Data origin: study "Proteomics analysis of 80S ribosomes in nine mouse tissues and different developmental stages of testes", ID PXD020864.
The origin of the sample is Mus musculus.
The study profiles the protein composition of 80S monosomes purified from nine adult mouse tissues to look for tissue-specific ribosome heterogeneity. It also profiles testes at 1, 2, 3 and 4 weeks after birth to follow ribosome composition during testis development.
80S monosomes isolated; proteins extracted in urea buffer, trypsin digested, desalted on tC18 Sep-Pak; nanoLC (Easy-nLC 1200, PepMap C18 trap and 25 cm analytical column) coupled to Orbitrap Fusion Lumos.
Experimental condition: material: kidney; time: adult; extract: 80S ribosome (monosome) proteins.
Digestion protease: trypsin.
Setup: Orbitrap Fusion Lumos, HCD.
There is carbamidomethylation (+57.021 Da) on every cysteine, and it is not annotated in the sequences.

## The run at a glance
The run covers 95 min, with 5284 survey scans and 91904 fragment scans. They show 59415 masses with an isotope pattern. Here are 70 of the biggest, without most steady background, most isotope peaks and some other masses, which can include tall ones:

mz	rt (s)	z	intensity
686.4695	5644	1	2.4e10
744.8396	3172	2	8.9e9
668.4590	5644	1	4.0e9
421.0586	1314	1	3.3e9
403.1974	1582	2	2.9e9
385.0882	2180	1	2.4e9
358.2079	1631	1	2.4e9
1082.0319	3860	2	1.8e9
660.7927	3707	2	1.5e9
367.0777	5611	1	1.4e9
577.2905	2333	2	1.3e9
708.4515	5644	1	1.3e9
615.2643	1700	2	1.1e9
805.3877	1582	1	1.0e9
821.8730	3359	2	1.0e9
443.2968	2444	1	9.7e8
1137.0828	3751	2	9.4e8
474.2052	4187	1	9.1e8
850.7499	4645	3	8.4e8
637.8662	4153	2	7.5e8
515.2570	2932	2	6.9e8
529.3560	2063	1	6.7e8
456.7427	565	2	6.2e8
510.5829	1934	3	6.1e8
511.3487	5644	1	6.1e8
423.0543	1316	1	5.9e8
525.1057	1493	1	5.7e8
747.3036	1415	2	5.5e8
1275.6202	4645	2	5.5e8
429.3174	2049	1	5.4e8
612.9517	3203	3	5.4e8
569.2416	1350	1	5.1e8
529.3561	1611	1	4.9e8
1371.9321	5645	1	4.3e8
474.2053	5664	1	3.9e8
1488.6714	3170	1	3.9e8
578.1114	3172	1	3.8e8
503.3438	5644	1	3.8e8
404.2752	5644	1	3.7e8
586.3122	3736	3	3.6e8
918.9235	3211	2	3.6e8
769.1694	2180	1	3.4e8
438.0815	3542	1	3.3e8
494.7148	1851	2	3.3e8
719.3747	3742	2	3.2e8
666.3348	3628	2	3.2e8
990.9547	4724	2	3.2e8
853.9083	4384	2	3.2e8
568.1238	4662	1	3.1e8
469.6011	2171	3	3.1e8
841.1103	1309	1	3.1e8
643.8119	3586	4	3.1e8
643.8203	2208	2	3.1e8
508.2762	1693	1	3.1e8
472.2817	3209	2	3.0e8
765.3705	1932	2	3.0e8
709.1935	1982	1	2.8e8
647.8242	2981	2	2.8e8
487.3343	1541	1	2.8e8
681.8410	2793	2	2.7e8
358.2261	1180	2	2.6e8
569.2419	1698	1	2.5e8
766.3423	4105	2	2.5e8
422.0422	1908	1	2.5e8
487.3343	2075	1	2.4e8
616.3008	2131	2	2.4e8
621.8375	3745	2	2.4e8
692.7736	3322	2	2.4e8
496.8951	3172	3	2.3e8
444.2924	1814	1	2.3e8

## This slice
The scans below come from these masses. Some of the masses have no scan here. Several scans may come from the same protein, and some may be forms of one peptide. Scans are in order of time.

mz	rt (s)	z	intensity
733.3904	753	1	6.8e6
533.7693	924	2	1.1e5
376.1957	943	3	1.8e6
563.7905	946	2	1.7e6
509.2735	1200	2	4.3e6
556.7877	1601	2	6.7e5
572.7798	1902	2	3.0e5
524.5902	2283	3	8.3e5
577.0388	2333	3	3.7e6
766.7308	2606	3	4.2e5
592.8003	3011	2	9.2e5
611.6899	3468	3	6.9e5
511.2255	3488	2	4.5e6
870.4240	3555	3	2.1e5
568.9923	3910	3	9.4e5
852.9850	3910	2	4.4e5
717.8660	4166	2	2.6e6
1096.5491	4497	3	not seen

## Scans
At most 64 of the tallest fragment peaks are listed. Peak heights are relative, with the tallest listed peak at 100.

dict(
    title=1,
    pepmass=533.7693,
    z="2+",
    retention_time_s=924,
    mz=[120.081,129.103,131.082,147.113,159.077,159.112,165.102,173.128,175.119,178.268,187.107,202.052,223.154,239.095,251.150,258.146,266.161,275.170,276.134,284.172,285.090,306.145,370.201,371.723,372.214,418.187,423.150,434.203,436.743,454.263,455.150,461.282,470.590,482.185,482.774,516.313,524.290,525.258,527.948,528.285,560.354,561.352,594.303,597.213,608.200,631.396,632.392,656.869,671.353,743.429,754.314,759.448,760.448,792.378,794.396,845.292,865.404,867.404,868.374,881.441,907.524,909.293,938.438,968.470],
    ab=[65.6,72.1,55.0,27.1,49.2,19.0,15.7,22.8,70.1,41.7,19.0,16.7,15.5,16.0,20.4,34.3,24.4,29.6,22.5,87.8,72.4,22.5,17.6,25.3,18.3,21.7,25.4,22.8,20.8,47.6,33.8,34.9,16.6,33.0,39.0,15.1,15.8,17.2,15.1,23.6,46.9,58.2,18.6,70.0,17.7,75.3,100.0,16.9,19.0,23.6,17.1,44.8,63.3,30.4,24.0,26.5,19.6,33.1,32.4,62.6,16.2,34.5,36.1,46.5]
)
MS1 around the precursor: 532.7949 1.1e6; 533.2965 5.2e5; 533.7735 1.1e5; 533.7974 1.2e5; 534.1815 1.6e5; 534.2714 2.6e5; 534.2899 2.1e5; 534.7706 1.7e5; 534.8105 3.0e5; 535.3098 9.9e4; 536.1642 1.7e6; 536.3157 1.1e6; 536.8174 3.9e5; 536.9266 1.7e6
Assignments:
y(1) +K 147.113
y(2) +Q 275.170
y(6) 754.314
y(7) +L 867.404
y(7)^2+ 434.203
y(8) +A 938.438
b(7) 792.378
y(1)-18 129.103
y(2)-17 258.146
p-17^2+ 525.258
immonium F 120.081
Top hit: KALCFGDQK (90%)
Looks chimeric with: TGFQAVTGKR, 2+, precursor 532.80. Ions: b(2) 159.077, y(1) 175.119, b(3) 306.145, y(4) 461.282, y(5) 560.354, y(7) 759.448

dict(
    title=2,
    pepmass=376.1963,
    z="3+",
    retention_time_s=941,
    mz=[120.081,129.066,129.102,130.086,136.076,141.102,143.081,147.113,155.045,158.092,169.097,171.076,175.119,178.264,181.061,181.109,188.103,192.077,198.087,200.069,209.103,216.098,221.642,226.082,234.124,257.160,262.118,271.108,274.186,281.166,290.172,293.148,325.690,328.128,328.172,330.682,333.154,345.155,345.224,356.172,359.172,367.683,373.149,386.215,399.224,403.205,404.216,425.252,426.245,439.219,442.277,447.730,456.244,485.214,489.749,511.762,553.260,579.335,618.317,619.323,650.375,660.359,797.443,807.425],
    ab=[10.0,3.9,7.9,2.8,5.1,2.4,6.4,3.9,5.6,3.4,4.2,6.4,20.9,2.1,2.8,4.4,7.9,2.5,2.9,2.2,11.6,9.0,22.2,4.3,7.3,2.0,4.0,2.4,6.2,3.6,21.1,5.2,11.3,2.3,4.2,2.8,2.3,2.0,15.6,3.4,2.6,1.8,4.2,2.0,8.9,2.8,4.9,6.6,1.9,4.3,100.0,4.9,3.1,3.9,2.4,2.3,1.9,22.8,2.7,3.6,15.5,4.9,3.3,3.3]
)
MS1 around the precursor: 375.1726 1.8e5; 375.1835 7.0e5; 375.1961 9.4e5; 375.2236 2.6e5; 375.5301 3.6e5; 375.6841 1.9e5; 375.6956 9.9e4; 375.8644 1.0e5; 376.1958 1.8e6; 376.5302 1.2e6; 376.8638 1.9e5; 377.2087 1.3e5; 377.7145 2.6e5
Assignments:
y(1) +R 175.119
y(2) +V 274.186
y(3) +A 345.224
y(4) +P 442.277
y(4)^2+ 221.642
y(5) +H 579.335
y(5)^2+ 290.172
y(6) +A 650.375
y(6)^2+ 325.690
y(7) +F 797.443
y(7)^2+ 399.224
y(8)^2+ +N 456.244
b(2) +NT 216.098
y(1)-17 158.092
y(2)-17 257.160
y(4)-17 425.252
y(8)-17^2+ 447.730
b(2)-18 198.087
a(2) 188.103
int(PA-28) 141.102
int(PA) 169.097
int(AH-28) 181.109
int(AH) 209.103
int(NF-28) 234.124
int(NF) 262.118
int(NFA) 333.154
int(FAH) 356.172
immonium F 120.081
Top hit: NTNFAHPAVR (99%)

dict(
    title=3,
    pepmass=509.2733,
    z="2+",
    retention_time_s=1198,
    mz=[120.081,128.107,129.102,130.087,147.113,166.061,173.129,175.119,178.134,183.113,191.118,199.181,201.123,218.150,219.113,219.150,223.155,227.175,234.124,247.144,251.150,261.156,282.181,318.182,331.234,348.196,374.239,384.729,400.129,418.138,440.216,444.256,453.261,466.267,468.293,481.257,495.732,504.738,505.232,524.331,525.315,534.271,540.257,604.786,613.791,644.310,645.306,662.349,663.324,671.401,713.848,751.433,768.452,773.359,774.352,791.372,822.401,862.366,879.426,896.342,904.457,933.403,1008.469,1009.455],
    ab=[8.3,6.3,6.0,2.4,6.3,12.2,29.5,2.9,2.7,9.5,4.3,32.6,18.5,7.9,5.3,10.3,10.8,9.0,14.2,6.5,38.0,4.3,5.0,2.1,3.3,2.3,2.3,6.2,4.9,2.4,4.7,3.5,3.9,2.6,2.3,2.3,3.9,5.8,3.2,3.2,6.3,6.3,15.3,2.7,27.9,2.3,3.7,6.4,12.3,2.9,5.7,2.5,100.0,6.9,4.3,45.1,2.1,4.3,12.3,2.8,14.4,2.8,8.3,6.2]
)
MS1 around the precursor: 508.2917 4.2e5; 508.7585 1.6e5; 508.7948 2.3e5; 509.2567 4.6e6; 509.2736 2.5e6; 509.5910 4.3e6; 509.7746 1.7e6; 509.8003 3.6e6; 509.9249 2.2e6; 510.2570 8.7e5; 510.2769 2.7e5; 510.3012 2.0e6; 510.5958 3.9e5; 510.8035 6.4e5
Assignments:
y(1) +K 147.113
y(2) +N 261.156
y(3) +L 374.239
y(4) +C 534.271
y(6) +EQ 791.372
y(7) +I 904.457
b(2) +II 227.175
b(5) +EQC 644.310
y(1)-18 129.102
y(1)-17 130.087
y(5)-17 645.306
y(6)-18 773.359
y(6)-17 774.352
b(4)-18 466.267
a(2) 199.181
int(EQC-18) 400.129
int(EQC) 418.138
Top hit: IIEQCLNK (98%)
Looks chimeric with: VTVFAEGCHGHLAK, 3+, precursor 509.26. Ions: b(2) 201.123, y(2) 218.150, y(3) 331.234, y(4) 468.293, y(5) 525.315, y(7) 822.401, y(8) 879.426, y(9) 1008.469

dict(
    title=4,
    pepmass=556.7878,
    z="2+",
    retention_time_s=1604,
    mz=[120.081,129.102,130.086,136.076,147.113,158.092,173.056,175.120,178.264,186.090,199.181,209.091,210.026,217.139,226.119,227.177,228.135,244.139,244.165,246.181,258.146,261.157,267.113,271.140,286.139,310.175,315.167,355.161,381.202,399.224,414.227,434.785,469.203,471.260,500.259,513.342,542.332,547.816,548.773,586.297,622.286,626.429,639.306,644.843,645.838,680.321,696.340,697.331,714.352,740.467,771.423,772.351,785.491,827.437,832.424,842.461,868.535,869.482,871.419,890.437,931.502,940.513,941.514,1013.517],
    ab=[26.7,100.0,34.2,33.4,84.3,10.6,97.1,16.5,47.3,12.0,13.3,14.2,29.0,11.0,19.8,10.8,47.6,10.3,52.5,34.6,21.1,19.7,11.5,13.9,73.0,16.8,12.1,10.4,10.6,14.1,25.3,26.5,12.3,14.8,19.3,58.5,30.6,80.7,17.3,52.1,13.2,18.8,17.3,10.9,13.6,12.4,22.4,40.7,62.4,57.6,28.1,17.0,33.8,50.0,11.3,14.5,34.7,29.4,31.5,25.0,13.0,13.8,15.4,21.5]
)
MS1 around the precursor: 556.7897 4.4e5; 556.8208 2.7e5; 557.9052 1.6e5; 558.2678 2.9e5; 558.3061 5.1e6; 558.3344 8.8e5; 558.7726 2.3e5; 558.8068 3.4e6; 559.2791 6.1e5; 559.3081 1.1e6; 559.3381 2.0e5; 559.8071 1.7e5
Assignments:
y(1) +K 147.113
y(2) +N 261.157
y(5) +STH 586.297
y(6) +Q 714.352
y(7) +L 827.437
y(7)^2+ 414.227
y(8) +L 940.513
b(1) +(carb)-E 173.056
b(2) +L 286.139
b(3) +L 399.224
y(1)-18 129.102
y(1)-17 130.086
y(6)-18 696.340
y(6)-17 697.331
a(2) 258.146
y(8) isotope 941.514
Top hit: (carb)-ELLQSTHNK (90%)

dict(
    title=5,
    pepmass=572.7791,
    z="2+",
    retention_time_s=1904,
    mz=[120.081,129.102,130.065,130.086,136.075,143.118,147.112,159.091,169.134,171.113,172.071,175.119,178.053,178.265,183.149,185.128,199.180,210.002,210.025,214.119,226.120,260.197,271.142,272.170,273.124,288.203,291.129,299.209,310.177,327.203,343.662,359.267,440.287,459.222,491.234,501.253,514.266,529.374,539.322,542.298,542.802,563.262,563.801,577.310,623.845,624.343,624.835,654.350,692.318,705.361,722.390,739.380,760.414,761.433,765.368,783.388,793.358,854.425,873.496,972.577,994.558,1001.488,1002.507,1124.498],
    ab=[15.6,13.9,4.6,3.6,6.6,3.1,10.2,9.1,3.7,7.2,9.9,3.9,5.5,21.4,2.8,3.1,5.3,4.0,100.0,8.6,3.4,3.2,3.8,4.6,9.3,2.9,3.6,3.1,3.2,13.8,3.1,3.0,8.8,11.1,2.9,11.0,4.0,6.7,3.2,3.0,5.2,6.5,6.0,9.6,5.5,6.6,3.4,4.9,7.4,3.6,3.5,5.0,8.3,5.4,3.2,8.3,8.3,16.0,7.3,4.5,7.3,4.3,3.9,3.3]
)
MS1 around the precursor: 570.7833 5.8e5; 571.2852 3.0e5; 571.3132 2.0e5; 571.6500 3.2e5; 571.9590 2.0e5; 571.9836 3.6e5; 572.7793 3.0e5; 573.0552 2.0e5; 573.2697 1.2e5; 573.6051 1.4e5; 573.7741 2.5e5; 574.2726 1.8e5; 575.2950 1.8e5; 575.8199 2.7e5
Assignments:
y(1) +K 147.112
y(2) +Y 310.177
y(4) +KT 539.322
y(5) +D 654.350
y(6) +E 783.388
y(7) +A 854.425
y(8) +F 1001.488
y(8)^2+ 501.253
b(2) +(ac)-TF 291.129
y(1)-18 129.102
y(1)-17 130.086
y(6)-18 765.368
b(2)-18 273.124
immonium F 120.081
immonium Y 136.075
Top hit: (ac)-TFAEDKTYK (99%)

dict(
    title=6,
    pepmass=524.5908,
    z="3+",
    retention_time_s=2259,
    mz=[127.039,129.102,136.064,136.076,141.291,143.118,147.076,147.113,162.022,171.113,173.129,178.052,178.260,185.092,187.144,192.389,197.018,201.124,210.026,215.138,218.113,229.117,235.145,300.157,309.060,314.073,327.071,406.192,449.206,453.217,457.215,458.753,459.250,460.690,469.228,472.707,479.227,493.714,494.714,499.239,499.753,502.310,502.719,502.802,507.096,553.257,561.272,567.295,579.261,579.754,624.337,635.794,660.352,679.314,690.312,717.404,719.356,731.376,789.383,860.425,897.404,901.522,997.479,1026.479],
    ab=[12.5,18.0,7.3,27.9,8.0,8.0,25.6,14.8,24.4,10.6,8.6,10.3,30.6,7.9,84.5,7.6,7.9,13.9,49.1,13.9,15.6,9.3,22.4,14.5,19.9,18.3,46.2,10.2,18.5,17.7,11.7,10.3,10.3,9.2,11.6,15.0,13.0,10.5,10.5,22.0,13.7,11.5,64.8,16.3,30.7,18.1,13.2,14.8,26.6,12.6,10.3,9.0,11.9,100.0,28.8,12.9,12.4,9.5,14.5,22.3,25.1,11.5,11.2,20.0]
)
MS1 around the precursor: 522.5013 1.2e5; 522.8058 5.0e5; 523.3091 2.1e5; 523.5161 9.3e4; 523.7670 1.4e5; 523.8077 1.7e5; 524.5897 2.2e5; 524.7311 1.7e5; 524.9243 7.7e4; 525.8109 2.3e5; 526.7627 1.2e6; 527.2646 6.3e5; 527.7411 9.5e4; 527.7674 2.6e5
Assignments:
y(3) +CAR 406.192
y(4) +F 553.257
y(5) +H 690.312
y(6) +V 789.383
y(7) +A 860.425
y(8) +H 997.479
y(8)^2+ 499.239
y(9)^2+ +C 579.261
y(10)^2+ +L 635.794
y(11)^2+ +S 679.314
b(2) +TL 215.138
a(2) 187.144
Top hit: TLSLCHAVHFCAR (99%)

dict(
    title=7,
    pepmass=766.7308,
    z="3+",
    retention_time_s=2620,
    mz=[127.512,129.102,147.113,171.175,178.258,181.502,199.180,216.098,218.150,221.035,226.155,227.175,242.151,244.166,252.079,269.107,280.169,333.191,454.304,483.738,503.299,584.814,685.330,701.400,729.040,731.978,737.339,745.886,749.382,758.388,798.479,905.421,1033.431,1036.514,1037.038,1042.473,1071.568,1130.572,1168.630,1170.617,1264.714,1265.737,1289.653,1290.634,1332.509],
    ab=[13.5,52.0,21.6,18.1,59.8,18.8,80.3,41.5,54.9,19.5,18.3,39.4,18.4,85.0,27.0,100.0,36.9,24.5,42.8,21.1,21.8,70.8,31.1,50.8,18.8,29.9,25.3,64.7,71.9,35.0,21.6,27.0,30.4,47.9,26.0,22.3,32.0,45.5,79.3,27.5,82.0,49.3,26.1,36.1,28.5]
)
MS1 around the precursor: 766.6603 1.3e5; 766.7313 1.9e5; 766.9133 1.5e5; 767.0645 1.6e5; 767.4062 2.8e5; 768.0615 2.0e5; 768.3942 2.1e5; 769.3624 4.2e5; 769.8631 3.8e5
Assignments:
y(1) +K 147.113
y(2) +A 218.150
y(10) 1071.568
y(11) +P 1168.630
y(11)^2+ 584.814
y(18)^2+ 1036.514
y(19)^3+ +I 729.040
b(2) +II 227.175
b(9) 1130.572
y(1)-18 129.102
a(2) 199.180
Top hit: IIEQCLNKMPPGEIKVDDAK (90%)

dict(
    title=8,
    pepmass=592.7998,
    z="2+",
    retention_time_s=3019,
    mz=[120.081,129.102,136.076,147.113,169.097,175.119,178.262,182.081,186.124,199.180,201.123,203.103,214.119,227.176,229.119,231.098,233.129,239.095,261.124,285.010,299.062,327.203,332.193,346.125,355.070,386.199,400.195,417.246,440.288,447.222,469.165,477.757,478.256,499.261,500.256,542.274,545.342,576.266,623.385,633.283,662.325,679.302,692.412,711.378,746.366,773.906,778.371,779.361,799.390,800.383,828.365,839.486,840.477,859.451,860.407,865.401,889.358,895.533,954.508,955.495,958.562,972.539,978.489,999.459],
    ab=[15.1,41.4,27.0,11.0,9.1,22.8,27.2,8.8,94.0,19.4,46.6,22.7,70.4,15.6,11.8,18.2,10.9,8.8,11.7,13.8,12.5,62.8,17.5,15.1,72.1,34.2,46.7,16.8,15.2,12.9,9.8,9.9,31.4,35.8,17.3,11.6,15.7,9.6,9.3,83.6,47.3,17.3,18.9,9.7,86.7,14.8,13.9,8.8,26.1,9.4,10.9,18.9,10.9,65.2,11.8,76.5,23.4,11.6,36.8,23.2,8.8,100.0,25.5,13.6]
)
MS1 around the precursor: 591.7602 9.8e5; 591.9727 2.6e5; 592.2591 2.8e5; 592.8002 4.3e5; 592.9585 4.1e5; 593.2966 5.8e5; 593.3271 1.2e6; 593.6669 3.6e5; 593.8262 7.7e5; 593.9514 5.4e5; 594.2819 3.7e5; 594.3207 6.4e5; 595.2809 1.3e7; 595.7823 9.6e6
Assignments:
y(1) +R 175.119
y(3) +LE 417.246
y(4) +K 545.342
y(5) +F 692.412
y(6) +F 839.486
y(7) +D 954.508
y(7)^2+ 477.757
y(8)^2+ +E 542.274
b(2) +TE 231.098
b(3) +D 346.125
a(2) 203.103
immonium F 120.081
Top hit: TEDFFKLER (90%)
Looks chimeric with: NVLLLGEDGAGK, 2+, precursor 593.33. Ions: y(1) 147.113, b(2) 214.119, b(3) 327.203, y(4) 332.193, b(4) 440.288, y(5) 447.222, y(6) 576.266, y(7) 633.283, y(8) 746.366, y(9) 859.451, y(10) 972.539

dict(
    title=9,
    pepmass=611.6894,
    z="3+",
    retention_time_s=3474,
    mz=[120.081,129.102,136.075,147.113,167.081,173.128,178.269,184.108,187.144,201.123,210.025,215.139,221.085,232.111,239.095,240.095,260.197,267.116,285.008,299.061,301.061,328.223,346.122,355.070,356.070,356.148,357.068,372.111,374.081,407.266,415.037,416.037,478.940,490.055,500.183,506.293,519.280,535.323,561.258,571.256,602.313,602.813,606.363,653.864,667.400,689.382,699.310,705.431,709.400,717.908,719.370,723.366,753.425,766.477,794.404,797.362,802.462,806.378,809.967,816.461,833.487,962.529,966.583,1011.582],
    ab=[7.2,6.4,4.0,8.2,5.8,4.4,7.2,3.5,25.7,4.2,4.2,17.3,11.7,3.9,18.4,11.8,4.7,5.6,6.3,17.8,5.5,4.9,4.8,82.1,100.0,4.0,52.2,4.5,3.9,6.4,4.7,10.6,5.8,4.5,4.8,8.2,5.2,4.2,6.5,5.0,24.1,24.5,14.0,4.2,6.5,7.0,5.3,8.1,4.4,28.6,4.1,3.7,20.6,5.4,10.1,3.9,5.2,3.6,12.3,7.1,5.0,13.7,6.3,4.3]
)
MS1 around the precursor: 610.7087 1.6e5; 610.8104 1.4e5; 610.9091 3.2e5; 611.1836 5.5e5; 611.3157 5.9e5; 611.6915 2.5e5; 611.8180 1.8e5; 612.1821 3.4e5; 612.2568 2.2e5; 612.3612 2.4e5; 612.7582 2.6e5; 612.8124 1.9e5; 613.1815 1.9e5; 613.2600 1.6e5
Assignments:
y(1) +K 147.113
y(5) 667.400
y(8) +SLV 966.583
y(12)^2+ 717.908
y(13)^2+ +A 753.425
y(14)^2+ +I 809.967
b(2) +TL 215.139
b(3) +I 328.223
y(1)-18 129.102
a(2) 187.144
Top hit: TLIAPEELSLVHNLRK (99%)
Looks chimeric with: QMEQVAQFLK, 2+, precursor 611.32. Ions: y(2) 260.197, y(3) 407.266, y(4) 535.323, y(5) 606.363, y(6) 705.431, y(7) 833.487, y(8) 962.529

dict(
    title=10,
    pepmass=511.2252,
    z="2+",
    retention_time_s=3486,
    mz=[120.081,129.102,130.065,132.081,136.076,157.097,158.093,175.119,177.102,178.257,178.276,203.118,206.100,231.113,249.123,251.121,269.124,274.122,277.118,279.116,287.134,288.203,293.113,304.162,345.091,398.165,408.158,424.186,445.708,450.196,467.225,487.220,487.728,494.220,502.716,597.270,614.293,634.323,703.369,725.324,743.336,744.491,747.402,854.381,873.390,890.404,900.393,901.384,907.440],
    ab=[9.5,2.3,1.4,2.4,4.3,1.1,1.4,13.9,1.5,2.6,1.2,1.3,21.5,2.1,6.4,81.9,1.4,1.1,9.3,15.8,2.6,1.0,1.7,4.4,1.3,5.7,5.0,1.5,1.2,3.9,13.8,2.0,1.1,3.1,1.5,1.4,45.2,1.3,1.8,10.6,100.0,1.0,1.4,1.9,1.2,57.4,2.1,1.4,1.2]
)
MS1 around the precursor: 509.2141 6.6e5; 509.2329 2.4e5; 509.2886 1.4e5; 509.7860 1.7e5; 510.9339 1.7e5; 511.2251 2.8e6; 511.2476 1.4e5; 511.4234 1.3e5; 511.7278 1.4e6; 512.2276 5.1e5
Assignments:
y(1) +R 175.119
y(2) +E 304.162
y(3) +Y 467.225
y(4) +F 614.293
y(5) +E 743.336
y(6) +F 890.404
y(6)^2+ 445.708
b(2) +MF 279.116
b(3) +E 408.158
y(1)-17 158.093
y(2)-17 287.134
y(3)-17 450.196
y(4)-17 597.270
y(5)-18 725.324
a(2) 251.121
p-17^2+ 502.716
int(FE-28) 249.123
int(FE) 277.118
int(YE) 293.113
int(FEF) 424.186
immonium F 120.081
immonium Y 136.076
Top hit: MFEFYER (99%)

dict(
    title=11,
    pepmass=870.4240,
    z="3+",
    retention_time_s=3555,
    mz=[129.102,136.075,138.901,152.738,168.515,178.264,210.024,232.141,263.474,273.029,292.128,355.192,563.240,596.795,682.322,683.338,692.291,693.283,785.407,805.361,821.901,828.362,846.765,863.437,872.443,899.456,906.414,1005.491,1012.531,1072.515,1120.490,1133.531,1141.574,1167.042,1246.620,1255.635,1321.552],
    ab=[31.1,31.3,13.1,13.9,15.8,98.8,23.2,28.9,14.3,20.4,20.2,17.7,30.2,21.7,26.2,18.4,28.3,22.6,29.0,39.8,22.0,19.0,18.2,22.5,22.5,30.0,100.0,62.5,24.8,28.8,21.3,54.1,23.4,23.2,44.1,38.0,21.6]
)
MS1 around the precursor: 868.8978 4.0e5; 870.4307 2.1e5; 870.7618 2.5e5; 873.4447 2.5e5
Assignments:
y(2) +GR 232.141
y(5) +SED 563.240
y(6) +E 692.291
y(7) +L 805.361
y(8) +T 906.414
y(9) +V 1005.491
y(10) +Q 1133.531
y(11) +L 1246.620
b(7) 872.443
b(9) +AE 1072.515
b(11)^2+ +YQ 682.322
int(YQ) 292.128
immonium Y 136.075
Top hit: TLDREEKAEYQLQVTLESEDGR (90%)

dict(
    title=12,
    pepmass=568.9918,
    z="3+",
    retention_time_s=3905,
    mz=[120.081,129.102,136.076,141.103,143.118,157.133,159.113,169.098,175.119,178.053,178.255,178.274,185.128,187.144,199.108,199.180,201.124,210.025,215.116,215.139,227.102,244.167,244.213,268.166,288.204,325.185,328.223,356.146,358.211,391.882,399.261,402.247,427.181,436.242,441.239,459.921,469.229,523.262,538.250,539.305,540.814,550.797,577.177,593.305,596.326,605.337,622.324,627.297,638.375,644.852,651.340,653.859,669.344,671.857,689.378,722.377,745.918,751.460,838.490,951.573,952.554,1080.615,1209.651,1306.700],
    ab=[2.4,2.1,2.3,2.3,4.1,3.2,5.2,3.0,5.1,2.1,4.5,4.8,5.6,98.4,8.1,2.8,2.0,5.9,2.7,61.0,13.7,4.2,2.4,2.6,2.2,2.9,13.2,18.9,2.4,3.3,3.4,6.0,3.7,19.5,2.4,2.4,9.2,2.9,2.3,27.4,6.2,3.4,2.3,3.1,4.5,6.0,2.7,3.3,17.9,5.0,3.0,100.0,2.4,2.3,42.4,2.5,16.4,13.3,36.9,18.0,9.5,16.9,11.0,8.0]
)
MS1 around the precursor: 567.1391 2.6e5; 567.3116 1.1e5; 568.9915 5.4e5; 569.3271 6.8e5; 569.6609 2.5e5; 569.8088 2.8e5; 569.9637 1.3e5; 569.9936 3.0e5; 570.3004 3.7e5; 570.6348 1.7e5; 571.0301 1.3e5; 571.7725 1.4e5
Against scan 9, this peptide measures about 128.09 Da lighter. Recurring here: that scan's b(2) and b(3). Moved by the same mass, divided by the ion's charge: scan 9's y(5) to 539.305 (y(4) here), y(8) to 838.490 (y(7) here), y(12)^2+ to 653.859 (y(11)^2+ here), y(13)^2+ to 689.378 (y(12)^2+ here), y(14)^2+ to 745.918 (y(13)^2+ here).
Assignments:
y(1) +R 175.119
y(2) +L 288.204
y(3) +N 402.247
y(4) +H 539.305
y(5) +V 638.375
y(6) +L 751.460
y(7) +S 838.490
y(8) +L 951.573
y(9) +E 1080.615
y(9)^2+ 540.814
y(10) +E 1209.651
y(10)^2+ 605.337
y(11) +P 1306.700
y(11)^2+ 653.859
y(12)^2+ +A 689.378
y(12)^3+ 459.921
y(13)^2+ +I 745.918
b(2) +TL 215.139
b(3) +I 328.223
b(4) +A 399.261
y(10)-18^2+ 596.326
y(11)-18^2+ 644.852
a(2) 187.144
int(AP-28) 141.103
int(IA-28) 157.133
int(AP) 169.098
int(IA) 185.128
int(PE-28) 199.108
int(LS) 201.124
int(PE) 227.102
int(PEE) 356.146
int(APEE) 427.181
int(PEEL) 469.229
int(PEELSL) 669.344
Top hit: TLIAPEELSLVHNLR (99%)

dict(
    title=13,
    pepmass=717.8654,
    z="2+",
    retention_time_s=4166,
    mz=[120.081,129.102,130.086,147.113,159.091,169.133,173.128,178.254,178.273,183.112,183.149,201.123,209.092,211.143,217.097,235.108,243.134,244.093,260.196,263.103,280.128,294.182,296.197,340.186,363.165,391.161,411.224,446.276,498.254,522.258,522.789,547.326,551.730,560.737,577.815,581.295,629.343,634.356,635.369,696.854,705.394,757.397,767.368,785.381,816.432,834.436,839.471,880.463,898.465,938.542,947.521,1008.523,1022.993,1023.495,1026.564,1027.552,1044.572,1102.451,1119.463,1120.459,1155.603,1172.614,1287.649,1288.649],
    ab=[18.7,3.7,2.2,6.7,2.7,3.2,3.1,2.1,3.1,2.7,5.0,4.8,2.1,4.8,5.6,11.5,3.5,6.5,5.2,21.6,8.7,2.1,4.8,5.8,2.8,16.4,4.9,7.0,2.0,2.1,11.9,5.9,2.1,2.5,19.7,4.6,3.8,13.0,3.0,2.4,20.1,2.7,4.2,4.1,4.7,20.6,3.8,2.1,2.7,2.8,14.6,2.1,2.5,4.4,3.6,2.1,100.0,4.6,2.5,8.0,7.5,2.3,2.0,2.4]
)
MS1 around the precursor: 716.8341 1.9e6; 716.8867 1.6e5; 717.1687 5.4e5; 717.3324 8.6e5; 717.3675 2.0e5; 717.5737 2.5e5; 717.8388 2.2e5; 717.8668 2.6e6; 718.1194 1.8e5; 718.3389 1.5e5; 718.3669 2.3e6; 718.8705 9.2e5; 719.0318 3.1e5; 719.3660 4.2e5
Assignments:
y(1) +K 147.113
y(2) +L 260.196
y(3) +W 446.276
y(4) +T 547.326
y(5) +S 634.356
y(6) +A 705.394
y(7) +E 834.436
y(8) +L 947.521
y(9) +P 1044.572
y(9)^2+ 522.789
y(11) +DQ 1287.649
b(2) +FD 263.103
b(3) +Q 391.161
y(1)-18 129.102
y(1)-17 130.086
y(7)-18 816.432
y(9)-18 1026.564
y(9)-17 1027.552
y(10)-17 1155.603
y(10)-18^2+ 577.815
a(2) 235.108
a(3) 363.165
int(PL-28) 183.149
int(PL) 211.143
int(LE) 243.134
int(DQ) 244.093
int(PLE) 340.186
int(PLEA) 411.224
int(PLEAS) 498.254
immonium F 120.081
immonium W 159.091
y(11) isotope 1288.649
Top hit: FDQPLEASTWLK (99%)

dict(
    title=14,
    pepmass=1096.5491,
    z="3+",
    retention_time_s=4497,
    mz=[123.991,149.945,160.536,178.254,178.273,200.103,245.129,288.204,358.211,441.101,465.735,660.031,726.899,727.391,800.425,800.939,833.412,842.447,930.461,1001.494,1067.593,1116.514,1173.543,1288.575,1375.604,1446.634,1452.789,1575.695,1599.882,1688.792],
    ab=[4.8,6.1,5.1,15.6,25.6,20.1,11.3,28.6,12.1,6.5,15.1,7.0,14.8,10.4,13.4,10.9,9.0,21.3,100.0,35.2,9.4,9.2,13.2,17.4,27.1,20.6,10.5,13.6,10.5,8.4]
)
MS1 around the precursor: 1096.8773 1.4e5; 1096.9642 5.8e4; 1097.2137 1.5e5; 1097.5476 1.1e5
Assignments:
y(2) +LR 288.204
y(8) 833.412
y(9) +P 930.461
y(9)^2+ 465.735
y(10) +A 1001.494
y(11) +D 1116.514
y(12) +G 1173.543
y(13) +D 1288.575
y(14) +S 1375.604
y(15) +A 1446.634
y(16) +E 1575.695
y(17) +L 1688.792
b(2) +AQ 200.103
b(8) 842.447
b(14) 1452.789
b(14)^2+ 726.899
b(15) +F 1599.882
b(15)^2+ 800.425
int(PF) 245.129
int(PFL) 358.211
Top hit: AQLSQGTRPGVPFLFLEASDGDAPGTANSDLR (90%)

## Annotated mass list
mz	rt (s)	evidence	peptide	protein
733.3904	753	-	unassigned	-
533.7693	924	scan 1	KALCFGDQK	Glod5
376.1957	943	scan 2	NTNFAHPAVR	Dap3
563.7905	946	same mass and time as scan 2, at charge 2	NTNFAHPAVR	Dap3
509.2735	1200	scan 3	IIEQCLNK	Ndufs2
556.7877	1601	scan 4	(carb)-ELLQSTHNK	Dap3
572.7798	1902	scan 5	(ac)-TFAEDKTYK	Mavs
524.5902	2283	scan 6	TLSLCHAVHFCAR	Dap3
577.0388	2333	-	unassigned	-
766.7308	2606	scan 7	IIEQCLNKMPPGEIKVDDAK	Ndufs2
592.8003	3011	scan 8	TEDFFKLER	Folh1 (or a close relative)
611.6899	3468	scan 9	TLIAPEELSLVHNLRK	Dap3
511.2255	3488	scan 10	MFEFYER	Ndufs2
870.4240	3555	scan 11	TLDREEKAEYQLQVTLESEDGR	Cdh16
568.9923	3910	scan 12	TLIAPEELSLVHNLR	Dap3
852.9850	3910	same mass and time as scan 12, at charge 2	TLIAPEELSLVHNLR	Dap3
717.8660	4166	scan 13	FDQPLEASTWLK	Dap3
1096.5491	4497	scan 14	AQLSQGTRPGVPFLFLEASDGDAPGTANSDLR	Cdh16

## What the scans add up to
- Scans 2, 4, 6, 9, 12 and 13: 6 peptides of Small ribosomal subunit protein mS29 (Dap3, Q9ER88). These scans cover residues 107-116, 128-140, 160-168, 171-182 and 273-288 of its 391 residues.
- Scans 3, 7 and 10: 3 peptides of NADH dehydrogenase [ubiquinone] iron-sulfur protein 2, mitochondrial (Ndufs2, Q91WD5). These scans cover residues 210-216 and 343-362 of its 463 residues.
- Scans 11 and 14: 2 peptides of Cadherin-16 (Cdh16, O88338). These scans cover residues 85-106 and 135-166 of its 830 residues.